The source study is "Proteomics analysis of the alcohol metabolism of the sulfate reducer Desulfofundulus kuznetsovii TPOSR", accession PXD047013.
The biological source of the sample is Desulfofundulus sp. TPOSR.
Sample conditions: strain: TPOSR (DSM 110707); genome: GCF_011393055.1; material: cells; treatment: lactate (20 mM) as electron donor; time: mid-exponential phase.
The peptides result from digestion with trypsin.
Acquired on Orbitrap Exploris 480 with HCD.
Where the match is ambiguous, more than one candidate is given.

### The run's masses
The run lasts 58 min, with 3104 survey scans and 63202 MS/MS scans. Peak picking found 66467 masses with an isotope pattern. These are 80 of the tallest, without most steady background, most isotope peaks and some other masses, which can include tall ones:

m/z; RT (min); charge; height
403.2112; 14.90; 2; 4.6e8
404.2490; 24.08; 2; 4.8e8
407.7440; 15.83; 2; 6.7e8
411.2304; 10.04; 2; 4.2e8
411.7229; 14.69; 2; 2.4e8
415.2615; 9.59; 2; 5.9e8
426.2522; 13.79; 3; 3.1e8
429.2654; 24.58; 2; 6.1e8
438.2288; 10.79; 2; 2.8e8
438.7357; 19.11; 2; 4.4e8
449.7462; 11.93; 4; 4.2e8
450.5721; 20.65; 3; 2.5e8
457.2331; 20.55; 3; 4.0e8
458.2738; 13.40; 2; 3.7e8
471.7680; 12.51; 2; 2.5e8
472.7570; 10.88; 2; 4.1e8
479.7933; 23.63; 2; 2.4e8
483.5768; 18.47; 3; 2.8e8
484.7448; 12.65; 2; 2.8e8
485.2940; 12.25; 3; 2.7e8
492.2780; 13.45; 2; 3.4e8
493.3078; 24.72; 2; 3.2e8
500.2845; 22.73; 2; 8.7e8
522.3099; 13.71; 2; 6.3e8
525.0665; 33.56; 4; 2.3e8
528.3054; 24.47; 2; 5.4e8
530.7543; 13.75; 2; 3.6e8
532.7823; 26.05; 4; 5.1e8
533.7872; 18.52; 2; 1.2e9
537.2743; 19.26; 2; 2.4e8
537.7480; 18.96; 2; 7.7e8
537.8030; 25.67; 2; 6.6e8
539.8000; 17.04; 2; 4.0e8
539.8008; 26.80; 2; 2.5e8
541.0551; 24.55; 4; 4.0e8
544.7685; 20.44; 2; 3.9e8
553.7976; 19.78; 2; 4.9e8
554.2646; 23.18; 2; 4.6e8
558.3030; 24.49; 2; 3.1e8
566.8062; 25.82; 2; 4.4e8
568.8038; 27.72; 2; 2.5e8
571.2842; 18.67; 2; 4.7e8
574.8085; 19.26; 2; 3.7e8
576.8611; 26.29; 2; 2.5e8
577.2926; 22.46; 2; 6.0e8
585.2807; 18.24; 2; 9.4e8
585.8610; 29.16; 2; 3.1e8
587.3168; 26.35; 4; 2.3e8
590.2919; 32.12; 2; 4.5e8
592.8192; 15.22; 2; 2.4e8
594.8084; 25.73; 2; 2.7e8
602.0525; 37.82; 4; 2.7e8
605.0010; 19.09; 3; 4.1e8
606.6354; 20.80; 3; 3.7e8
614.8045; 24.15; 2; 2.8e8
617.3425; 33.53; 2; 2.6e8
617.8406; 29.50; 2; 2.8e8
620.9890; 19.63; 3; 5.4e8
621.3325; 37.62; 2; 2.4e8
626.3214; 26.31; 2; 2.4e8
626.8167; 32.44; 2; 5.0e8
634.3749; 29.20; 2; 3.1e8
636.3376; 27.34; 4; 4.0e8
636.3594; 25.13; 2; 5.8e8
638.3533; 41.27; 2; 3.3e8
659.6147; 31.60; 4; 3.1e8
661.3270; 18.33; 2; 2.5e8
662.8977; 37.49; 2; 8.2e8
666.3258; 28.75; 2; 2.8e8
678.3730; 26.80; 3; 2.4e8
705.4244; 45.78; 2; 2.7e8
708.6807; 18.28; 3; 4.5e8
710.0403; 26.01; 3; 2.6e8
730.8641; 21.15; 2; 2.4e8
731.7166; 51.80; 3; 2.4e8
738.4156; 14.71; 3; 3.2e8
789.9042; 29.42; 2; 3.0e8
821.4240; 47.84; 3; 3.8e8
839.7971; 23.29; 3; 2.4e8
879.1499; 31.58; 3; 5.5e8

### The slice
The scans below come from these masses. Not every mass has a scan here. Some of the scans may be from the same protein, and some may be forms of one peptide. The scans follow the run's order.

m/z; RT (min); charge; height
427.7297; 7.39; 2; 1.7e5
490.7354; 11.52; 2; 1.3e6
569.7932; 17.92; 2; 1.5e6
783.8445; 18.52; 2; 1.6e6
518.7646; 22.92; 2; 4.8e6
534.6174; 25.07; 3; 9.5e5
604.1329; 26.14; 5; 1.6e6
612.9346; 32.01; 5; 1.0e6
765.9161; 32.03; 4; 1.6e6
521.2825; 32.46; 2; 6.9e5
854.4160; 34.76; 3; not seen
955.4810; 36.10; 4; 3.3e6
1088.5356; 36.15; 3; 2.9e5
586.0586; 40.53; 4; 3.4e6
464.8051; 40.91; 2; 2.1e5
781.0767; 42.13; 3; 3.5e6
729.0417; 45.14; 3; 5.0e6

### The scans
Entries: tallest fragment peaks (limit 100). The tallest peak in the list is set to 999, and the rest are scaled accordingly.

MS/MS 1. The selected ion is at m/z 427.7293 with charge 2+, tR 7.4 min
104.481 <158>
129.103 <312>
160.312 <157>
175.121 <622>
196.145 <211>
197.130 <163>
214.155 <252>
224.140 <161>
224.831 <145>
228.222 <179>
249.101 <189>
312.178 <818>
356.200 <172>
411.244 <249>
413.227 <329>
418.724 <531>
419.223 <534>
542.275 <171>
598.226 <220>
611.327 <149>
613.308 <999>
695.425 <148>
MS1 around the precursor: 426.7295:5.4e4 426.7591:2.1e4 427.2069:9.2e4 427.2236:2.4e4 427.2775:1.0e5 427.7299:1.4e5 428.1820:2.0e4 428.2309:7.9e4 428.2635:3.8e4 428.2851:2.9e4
Leading candidate: QLAETHR
Match probability: 0.95
Fragment ions:
175.121 y1
214.155 a2
224.140 b2-H2O
312.178 y2
413.227 y3
418.724 precursor-H2O^2
419.223 precursor-H2O^2 13C
542.275 y4
613.308 y5

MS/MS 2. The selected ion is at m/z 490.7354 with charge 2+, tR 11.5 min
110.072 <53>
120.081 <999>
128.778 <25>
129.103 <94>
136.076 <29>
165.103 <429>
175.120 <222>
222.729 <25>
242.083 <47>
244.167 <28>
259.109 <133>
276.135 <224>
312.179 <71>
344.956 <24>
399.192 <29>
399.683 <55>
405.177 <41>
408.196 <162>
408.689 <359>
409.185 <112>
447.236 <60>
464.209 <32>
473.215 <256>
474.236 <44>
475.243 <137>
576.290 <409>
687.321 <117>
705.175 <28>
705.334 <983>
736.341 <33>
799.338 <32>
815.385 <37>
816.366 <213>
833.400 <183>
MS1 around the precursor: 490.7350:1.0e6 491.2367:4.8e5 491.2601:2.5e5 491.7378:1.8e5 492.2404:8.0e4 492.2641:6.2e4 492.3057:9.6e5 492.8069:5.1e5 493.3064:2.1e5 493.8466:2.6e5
Leading candidate: FQETYHR
Match probability: 0.99
Fragment ions:
110.072 imm. H
120.081 imm. F
136.076 imm. Y
175.120 y1
259.109 b2-NH3
276.135 b2
312.179 y2
405.177 b3
408.196 y6-H2O^2
408.689 y6-NH3^2
475.243 y3
576.290 y4
687.321 y5-H2O
705.334 y5
815.385 y6-H2O
816.366 y6-NH3
833.400 y6

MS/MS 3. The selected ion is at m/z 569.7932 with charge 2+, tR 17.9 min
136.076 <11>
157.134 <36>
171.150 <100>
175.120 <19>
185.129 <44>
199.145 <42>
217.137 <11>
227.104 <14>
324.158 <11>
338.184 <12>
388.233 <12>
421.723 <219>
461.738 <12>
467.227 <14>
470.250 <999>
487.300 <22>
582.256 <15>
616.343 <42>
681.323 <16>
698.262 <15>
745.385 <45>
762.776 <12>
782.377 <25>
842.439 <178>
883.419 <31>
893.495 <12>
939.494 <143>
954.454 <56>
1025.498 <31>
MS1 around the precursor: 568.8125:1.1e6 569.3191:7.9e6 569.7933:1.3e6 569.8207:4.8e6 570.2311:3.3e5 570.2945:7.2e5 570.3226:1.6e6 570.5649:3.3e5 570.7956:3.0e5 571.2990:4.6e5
Leading candidate: IAATTVDEYR
Match probability: 0.90
Fragment ions:
136.076 imm. Y
157.134 a2
175.120 y1
185.129 b2
338.184 y2
467.227 y3
582.256 y4
681.323 y5
782.377 y6
883.419 y7
954.454 y8
1025.498 y9

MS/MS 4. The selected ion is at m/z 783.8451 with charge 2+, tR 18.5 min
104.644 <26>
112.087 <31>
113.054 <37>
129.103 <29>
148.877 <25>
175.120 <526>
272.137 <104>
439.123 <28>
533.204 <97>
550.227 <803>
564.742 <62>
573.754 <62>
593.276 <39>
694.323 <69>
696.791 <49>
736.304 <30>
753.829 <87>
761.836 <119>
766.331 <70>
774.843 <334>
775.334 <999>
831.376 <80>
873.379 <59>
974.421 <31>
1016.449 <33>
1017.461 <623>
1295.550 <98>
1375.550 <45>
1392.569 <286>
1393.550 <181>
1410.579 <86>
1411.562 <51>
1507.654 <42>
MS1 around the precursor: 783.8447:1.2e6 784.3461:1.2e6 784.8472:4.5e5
Leading candidate: RDYDWHTTAMDR
Match probability: 0.99
Fragment ions:
112.087 imm. R-NH3
175.120 y1
272.137 b2
533.204 b4-NH3
550.227 b4
564.742 b9-H2O^2
573.754 b9^2
593.276 y5
694.323 y6
696.791 b11^2
736.304 b5
774.843 precursor-H2O^2
775.334 precursor-NH3^2
831.376 y7
873.379 b6
974.421 b7
1017.461 y8
1295.550 y10
1375.550 b11-NH3
1392.569 b11
1393.550 y11-NH3
1410.579 y11

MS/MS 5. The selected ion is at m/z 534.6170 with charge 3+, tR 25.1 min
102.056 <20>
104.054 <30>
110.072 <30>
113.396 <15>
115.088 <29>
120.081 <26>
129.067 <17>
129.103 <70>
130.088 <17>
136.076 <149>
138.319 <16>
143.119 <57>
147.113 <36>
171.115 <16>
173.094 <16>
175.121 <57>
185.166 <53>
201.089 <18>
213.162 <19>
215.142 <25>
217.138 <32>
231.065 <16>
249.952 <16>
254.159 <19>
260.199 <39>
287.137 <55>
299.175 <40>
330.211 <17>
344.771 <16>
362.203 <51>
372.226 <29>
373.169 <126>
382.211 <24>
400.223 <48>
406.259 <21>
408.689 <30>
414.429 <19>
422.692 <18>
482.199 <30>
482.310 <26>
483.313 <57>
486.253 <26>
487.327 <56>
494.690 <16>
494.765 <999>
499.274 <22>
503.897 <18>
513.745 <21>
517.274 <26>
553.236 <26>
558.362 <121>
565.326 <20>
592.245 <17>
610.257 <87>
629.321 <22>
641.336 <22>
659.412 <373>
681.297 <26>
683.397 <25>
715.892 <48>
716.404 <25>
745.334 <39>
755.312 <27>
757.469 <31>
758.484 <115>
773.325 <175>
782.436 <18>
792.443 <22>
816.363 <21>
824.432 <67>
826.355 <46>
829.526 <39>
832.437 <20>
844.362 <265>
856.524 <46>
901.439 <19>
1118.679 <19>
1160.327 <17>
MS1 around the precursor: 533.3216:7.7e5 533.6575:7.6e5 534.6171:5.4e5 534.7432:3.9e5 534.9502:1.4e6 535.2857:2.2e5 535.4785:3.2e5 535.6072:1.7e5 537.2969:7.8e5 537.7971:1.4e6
Leading candidate: unidentified

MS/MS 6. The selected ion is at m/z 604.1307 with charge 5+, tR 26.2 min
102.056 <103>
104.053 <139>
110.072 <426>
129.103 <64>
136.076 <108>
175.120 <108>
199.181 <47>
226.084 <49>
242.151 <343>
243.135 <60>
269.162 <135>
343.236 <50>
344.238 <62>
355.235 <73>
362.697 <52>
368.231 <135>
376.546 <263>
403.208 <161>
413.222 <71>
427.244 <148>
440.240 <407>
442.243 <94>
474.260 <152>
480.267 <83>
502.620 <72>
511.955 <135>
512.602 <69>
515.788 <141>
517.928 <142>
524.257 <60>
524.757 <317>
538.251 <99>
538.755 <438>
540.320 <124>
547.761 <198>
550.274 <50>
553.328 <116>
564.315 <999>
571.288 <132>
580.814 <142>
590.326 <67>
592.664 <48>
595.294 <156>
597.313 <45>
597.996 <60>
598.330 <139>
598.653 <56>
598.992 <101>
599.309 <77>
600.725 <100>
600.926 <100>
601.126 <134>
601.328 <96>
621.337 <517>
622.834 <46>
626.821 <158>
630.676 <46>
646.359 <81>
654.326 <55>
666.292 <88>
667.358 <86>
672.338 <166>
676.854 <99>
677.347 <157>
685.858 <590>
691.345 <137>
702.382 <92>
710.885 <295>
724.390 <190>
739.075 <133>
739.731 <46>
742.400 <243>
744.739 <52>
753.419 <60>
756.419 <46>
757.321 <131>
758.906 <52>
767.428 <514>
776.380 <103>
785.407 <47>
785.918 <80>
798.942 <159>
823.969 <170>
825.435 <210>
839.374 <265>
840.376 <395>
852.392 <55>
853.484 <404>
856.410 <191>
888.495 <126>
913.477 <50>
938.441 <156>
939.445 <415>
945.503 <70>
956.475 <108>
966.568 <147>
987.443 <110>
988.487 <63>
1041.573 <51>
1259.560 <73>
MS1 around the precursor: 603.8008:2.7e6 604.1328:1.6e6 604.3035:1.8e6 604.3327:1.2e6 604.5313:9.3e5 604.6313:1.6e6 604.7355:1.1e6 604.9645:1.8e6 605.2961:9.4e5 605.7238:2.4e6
Leading candidate: no confident match

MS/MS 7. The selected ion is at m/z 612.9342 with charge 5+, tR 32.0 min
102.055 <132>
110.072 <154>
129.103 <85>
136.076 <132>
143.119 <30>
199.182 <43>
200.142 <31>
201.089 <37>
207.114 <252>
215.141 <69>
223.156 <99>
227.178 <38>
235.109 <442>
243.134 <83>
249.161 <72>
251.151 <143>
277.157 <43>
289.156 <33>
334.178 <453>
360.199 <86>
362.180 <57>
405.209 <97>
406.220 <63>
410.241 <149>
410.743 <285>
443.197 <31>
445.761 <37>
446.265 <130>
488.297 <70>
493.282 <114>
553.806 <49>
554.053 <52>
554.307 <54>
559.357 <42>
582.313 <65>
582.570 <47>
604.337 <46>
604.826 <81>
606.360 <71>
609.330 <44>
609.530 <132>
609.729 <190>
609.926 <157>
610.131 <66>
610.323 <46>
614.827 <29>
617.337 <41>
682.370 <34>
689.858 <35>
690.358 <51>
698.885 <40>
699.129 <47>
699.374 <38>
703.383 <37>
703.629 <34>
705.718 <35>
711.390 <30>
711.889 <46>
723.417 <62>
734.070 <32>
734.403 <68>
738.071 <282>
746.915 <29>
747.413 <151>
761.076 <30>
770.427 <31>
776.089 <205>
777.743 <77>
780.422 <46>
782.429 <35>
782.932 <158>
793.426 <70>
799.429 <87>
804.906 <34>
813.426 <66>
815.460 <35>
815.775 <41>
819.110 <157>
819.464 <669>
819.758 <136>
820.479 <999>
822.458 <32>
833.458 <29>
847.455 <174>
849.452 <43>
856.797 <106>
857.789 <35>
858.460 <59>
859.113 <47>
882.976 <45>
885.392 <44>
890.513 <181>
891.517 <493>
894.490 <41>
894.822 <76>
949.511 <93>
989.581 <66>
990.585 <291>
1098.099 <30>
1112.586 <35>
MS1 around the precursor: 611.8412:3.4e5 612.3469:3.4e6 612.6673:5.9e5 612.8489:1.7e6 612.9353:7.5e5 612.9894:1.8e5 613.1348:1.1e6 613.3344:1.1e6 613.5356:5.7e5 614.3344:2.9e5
Leading candidate: HLELIENPAVREETVARLEMIEKGQR
Match probability: 0.90
Fragment ions:
102.055 imm. E
110.072 imm. H
223.156 a2
251.151 b2
360.199 y3
362.180 b3-H2O
488.297 y4
493.282 b4
606.360 b5
609.330 precursor-H2O^5
609.530 precursor-NH3^5
609.729 precursor-NH3^5 13C
609.926 precursor-NH3^5 13C2
610.131 precursor-NH3^5 13C3
617.337 y5
705.718 y18^3
734.070 b19^3
734.403 b19^3 13C
738.071 y19^3
776.089 y20^3
777.743 b20^3
819.110 y21^3
849.452 b7
856.797 y22^3
858.460 b22^3
894.490 y23^3
894.822 y23^3 13C
1098.099 y19-NH3^2
Probable second peptide in the scan: IYGVLETQFR, charge 2, m/z 613.34; its peaks: b2 277.157, b3 334.178, y6 793.426, y8 949.511, y9 1112.586

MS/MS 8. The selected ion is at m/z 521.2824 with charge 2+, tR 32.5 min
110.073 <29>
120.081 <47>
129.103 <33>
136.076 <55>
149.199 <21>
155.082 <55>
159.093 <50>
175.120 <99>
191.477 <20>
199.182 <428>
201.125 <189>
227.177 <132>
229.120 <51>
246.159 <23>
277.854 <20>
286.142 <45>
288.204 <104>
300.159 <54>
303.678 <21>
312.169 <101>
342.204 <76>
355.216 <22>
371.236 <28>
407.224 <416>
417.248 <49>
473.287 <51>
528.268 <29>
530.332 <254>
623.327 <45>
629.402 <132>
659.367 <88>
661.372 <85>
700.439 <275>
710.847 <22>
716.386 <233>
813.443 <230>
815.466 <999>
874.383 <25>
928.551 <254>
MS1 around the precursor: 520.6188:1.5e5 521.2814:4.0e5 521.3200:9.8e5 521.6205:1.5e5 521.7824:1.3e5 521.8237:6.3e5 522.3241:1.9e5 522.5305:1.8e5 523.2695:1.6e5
Leading candidate: DLPGWNLAR
Match probability: 0.80
Alternative assignments: DIPGWNLAR [0.15]
These differ only by I and L, which have the same mass.
Fragment ions (best match):
159.093 imm. W
175.120 y1
201.125 a2
229.120 b2
246.159 y2
407.224 y7^2
473.287 y4
659.367 y5
716.386 y6
813.443 y7
Probable second peptide in the scan: ILDAVIELR, charge 2, m/z 521.32; its peaks: b2 227.177, y2 288.204, b3 342.204, y3 417.248, y4 530.332, y5 629.402, y6 700.439, y7 815.466, y8 928.551

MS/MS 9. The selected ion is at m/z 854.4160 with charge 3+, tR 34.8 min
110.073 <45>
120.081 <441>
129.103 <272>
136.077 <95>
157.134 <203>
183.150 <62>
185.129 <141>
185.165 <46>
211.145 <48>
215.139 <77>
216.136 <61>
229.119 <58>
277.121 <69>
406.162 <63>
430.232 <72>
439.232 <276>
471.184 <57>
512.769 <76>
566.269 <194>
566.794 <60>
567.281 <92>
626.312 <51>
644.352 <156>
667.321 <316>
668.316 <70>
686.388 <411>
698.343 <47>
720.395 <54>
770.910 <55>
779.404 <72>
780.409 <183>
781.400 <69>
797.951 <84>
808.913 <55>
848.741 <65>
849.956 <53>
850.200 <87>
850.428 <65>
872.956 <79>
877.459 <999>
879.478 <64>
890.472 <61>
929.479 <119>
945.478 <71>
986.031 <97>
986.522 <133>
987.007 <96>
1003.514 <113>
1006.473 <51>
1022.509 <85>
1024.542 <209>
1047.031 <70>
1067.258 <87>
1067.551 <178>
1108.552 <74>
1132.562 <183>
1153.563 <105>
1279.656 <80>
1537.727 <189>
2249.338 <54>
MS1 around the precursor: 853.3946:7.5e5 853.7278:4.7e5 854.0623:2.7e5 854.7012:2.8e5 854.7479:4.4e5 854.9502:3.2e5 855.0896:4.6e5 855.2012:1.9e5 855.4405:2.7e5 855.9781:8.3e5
Leading candidate: AIIVEHGPGEEFEEFPLTGNYGR
Match probability: 0.99
Fragment ions:
110.073 imm. H
120.081 imm. F
136.077 imm. Y
157.134 a2
183.150 int. PL-CO
185.129 b2
211.145 int. PL
215.139 int. LT
229.119 int. VE
277.121 int. EF
406.162 int. EEF
430.232 y8-H2O^2
439.232 y8^2
512.769 y9^2
566.269 y5
566.794 b11^2
667.321 y6
720.395 b7
780.409 y7
848.741 precursor-NH3^3
877.459 y8
1003.514 b10
1024.542 y9
1132.562 b11
1153.563 y10
1279.656 b12
1537.727 b14

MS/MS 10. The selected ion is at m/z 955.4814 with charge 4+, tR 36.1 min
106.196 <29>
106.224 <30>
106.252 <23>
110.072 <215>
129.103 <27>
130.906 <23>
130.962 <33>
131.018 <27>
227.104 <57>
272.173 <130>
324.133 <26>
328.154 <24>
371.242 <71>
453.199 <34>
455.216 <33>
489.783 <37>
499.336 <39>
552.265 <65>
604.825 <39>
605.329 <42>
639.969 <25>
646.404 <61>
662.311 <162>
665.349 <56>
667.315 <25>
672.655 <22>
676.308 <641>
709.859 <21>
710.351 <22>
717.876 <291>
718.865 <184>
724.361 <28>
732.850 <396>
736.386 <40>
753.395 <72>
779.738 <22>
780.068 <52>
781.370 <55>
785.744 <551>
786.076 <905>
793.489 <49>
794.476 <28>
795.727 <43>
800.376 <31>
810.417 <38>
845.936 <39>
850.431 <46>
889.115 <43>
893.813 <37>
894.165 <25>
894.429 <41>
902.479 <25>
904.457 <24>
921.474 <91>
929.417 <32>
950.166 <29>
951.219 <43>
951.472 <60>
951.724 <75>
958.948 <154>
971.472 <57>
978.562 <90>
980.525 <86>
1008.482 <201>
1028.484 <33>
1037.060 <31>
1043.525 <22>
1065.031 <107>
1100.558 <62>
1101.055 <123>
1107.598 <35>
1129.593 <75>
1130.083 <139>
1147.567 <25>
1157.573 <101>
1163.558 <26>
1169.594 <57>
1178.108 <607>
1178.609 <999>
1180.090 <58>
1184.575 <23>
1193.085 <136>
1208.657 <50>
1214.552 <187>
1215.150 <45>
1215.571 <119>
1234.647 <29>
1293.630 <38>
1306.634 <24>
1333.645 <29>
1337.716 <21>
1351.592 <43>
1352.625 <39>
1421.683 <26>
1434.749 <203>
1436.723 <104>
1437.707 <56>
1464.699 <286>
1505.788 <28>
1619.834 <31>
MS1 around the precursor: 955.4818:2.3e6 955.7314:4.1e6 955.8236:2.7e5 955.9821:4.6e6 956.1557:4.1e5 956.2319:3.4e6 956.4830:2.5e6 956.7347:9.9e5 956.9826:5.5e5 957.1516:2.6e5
Leading candidate: NVWREDEVGEHLPPEEVLANAPETEGQFFKVPR
Match probability: 0.99
Fragment ions:
110.072 imm. H
227.104 int. PE
272.173 y2
324.133 int. GEH
328.154 int. PET
371.242 y3
453.199 int. PPEE
455.216 int. PEEV
489.783 y8^2
499.336 y4
604.825 y10^2
605.329 y10^2 13C
646.404 y5
667.315 b11-H2O^2
672.655 b17^3
676.308 b11^2
710.351 b18^3
717.876 y12^2
732.850 b12^2
753.395 y13^2
781.370 b13^2
785.744 y21^3
786.076 y21^3 13C
793.489 y6
795.727 b21^3
800.376 b6
810.417 y14^2
845.936 y15^2
894.429 b15^2
902.479 y16^2
929.417 b7
951.219 precursor-NH3^4
951.472 precursor-NH3^4 13C
951.724 precursor-NH3^4 13C2
958.948 b16^2
978.562 y8
1008.482 b17^2
1028.484 b8
1065.031 b18^2
1100.558 b19^2
1101.055 b19^2 13C
1107.598 y9
1129.593 y20^2
1157.573 b20^2
1169.594 y21-NH3^2
1178.108 y21^2
1178.609 y21^2 13C
1184.575 b21-NH3^2
1193.085 b21^2
1208.657 y10
1214.552 b10
1234.647 y22^2
1351.592 b11
1434.749 y12
1436.723 y26-H2O^2
1464.699 b12
1505.788 y13
1619.834 y14

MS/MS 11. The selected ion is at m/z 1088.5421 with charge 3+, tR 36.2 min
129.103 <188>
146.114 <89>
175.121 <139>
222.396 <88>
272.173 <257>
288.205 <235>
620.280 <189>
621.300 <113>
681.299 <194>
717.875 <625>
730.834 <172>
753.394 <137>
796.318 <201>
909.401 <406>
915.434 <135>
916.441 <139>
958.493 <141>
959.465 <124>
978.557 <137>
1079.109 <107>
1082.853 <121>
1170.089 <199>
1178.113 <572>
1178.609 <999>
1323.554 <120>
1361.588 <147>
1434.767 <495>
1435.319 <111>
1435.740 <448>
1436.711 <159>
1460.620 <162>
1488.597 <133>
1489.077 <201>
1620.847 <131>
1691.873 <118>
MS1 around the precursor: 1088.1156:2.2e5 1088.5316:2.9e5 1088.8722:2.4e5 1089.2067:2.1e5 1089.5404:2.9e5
Compared with scan 10, this peptide measures about 555.29 Da lighter. Shared peaks include that scan's y2, y8, y12^2, y13^2 and y21^2. Moved by the same mass, divided by the ion's charge: scan 10's b11 to 796.318 (b7 here), b12 to 909.401 (b8 here), b16^2 to 681.299 (b12^2 here), b17^2 to 730.834 (b13^2 here), b21^2 to 915.434 (b17^2 here).
Leading candidate: EDEVGEHLPPEEVLANAPETEGQFFKVPR
Match probability: 0.90
Fragment ions:
175.121 y1
272.173 y2
681.299 b12^2
717.875 y12^2
730.834 b13^2
753.394 y13^2
796.318 b7
909.401 b8
915.434 b17^2
978.557 y8
1082.853 precursor-NH3^3
1178.113 y21^2
1178.609 y21^2 13C
1361.588 b12

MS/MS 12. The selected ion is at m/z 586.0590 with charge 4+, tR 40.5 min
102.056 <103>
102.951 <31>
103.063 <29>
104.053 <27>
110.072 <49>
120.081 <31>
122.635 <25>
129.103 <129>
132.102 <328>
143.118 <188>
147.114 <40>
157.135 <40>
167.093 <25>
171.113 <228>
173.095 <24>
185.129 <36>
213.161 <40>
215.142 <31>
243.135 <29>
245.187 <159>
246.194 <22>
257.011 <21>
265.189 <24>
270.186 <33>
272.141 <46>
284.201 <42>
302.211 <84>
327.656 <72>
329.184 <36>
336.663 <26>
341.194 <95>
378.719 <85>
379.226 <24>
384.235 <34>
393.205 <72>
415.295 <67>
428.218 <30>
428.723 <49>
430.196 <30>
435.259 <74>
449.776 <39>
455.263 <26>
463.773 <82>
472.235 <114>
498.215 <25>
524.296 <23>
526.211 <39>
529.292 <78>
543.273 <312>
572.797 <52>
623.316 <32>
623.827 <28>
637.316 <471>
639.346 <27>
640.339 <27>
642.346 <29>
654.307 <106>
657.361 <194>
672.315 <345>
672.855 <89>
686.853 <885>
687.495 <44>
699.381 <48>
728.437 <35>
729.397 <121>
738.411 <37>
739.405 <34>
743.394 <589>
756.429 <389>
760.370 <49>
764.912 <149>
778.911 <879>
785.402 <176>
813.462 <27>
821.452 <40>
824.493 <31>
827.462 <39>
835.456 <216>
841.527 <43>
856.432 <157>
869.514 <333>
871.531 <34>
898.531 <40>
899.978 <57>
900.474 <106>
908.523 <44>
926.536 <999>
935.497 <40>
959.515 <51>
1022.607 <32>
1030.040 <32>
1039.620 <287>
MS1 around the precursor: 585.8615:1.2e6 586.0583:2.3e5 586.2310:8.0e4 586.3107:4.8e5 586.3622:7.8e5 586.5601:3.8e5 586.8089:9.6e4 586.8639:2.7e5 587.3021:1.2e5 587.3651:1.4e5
Leading candidate: none found

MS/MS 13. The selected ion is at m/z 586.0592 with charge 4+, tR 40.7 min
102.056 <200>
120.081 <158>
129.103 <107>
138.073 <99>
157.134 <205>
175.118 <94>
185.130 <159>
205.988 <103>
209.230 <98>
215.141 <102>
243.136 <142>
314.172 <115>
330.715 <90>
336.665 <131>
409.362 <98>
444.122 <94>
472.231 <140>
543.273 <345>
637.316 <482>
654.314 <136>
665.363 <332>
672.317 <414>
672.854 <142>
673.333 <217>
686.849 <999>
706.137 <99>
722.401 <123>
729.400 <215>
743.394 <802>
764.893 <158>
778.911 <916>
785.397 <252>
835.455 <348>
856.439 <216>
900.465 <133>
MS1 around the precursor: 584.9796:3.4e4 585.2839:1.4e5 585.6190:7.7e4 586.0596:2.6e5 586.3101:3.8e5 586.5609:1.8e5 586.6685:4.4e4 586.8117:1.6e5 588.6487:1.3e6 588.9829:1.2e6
Leading candidate: no peptide assigned

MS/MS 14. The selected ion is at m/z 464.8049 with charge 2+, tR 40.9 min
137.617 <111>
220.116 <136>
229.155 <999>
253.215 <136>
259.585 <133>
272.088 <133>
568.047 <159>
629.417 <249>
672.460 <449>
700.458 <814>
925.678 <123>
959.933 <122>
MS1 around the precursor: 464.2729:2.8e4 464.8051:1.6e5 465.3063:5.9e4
Leading candidate: RLVLFAPL
Match probability: 0.55
Alternative assignments: another sequence or form [0.45]
Fragment ions:
229.155 y2
629.417 b5
672.460 a6
700.458 b6

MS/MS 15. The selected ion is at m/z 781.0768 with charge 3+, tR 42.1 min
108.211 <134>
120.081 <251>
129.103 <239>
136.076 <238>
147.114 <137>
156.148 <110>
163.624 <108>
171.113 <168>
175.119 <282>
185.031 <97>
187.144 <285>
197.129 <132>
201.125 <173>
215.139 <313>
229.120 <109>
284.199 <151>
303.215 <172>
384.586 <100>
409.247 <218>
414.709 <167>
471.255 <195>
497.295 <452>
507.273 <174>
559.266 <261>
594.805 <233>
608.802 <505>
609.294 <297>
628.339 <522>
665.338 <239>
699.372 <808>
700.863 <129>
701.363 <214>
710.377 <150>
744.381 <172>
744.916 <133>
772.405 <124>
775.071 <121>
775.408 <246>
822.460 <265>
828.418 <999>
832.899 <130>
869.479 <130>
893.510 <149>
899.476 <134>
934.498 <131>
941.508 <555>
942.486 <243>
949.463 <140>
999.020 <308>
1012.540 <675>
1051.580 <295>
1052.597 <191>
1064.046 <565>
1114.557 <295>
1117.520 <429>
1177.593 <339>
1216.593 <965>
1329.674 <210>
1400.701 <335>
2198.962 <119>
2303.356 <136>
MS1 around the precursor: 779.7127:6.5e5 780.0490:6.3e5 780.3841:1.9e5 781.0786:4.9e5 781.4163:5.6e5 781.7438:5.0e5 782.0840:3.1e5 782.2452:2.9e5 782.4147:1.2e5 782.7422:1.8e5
Leading candidate: no peptide assigned

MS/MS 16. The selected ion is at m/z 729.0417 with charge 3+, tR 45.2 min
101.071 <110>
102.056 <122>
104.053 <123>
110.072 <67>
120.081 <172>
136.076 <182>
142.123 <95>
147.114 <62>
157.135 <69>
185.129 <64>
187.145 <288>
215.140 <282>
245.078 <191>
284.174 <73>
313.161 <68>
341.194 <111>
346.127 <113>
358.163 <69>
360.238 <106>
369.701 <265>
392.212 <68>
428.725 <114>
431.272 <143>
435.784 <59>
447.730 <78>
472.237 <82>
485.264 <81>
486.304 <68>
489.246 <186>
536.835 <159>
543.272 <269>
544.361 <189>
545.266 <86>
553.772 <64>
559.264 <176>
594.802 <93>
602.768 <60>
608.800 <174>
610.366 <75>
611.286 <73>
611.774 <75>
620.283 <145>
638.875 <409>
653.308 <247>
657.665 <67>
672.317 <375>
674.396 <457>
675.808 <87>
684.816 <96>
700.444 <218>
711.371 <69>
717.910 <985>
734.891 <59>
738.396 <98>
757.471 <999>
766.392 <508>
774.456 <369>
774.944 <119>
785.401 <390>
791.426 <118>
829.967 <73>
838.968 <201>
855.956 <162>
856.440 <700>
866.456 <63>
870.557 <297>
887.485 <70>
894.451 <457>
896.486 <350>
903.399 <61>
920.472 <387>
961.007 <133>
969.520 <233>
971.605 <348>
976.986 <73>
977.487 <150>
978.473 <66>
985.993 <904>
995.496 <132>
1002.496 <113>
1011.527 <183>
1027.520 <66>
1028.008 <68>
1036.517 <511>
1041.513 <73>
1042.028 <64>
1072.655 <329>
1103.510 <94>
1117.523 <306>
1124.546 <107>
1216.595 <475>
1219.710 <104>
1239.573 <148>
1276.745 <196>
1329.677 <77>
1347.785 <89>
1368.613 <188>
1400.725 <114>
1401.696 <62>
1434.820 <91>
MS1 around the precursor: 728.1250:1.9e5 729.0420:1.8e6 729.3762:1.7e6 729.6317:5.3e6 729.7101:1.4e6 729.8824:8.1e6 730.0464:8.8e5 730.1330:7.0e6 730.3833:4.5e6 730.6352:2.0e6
Leading candidate: unassigned

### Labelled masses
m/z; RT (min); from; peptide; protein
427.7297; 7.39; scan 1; QLAETHR; tRNA (N(6)-L-threonylcarbamoyladenosine(37)-C(2))-methylthiotransferase (A0A1M6LF23)
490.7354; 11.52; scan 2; FQETYHR; Iron-only hydrogenase maturation protein HydG (A0A1M6ENG3)
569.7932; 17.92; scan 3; IAATTVDEYR; Iron-only hydrogenase maturation protein HydG (A0A1M6ENG3)
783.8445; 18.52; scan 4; RDYDWHTTAMDR; Iron-only hydrogenase maturation protein HydG (A0A1M6ENG3)
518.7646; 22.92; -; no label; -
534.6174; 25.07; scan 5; no label; -
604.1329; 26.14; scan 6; no label; -
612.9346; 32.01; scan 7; HLELIENPAVREETVARLEMIEKGQR; Iron-only hydrogenase maturation protein HydG (A0A1M6ENG3)
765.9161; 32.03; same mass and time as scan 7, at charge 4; HLELIENPAVREETVARLEMIEKGQR; Iron-only hydrogenase maturation protein HydG (A0A1M6ENG3)
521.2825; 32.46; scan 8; DLPGWNLAR (I or L uncertain); tRNA (N(6)-L-threonylcarbamoyladenosine(37)-C(2))-methylthiotransferase (A0A1M6LF23)
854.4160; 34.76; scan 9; AIIVEHGPGEEFEEFPLTGNYGR; tRNA (N(6)-L-threonylcarbamoyladenosine(37)-C(2))-methylthiotransferase (A0A1M6LF23)
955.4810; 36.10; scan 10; NVWREDEVGEHLPPEEVLANAPETEGQFFKVPR; gatC
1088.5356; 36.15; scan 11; EDEVGEHLPPEEVLANAPETEGQFFKVPR; gatC
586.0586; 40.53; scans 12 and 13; no label; -
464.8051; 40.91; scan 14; RLVLFAPL (uncertain); Iron-only hydrogenase maturation protein HydG (A0A1M6ENG3), if the peptide is right
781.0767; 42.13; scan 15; no label; -
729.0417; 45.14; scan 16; no label; -

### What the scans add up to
- Scans 1, 8 and 9: 3 peptides of tRNA (N(6)-L-threonylcarbamoyladenosine(37)-C(2))-methylthiotransferase (SAMN02745219_03132, A0A1M6LF23, Desulfofundulus thermosubterraneus). These scans cover residues 112-118, 122-144 and 207-215 of its 441 residues.
- Scans 2, 3, 4 and 7: 4 peptides of Iron-only hydrogenase maturation protein HydG (SAMN02745219_01259, A0A1M6ENG3, Desulfofundulus thermosubterraneus). These scans cover residues 171-180, 193-199, 212-223 and 441-466 of its 470 residues. Scan 14 may belong here too.
- Scans 10 and 11: 2 peptides of Aspartyl/glutamyl-tRNA(Asn/Gln) amidotransferase subunit C (gatC, A0A1M6IU07, Desulfofundulus thermosubterraneus). These scans cover residues 59-91 of its 93 residues.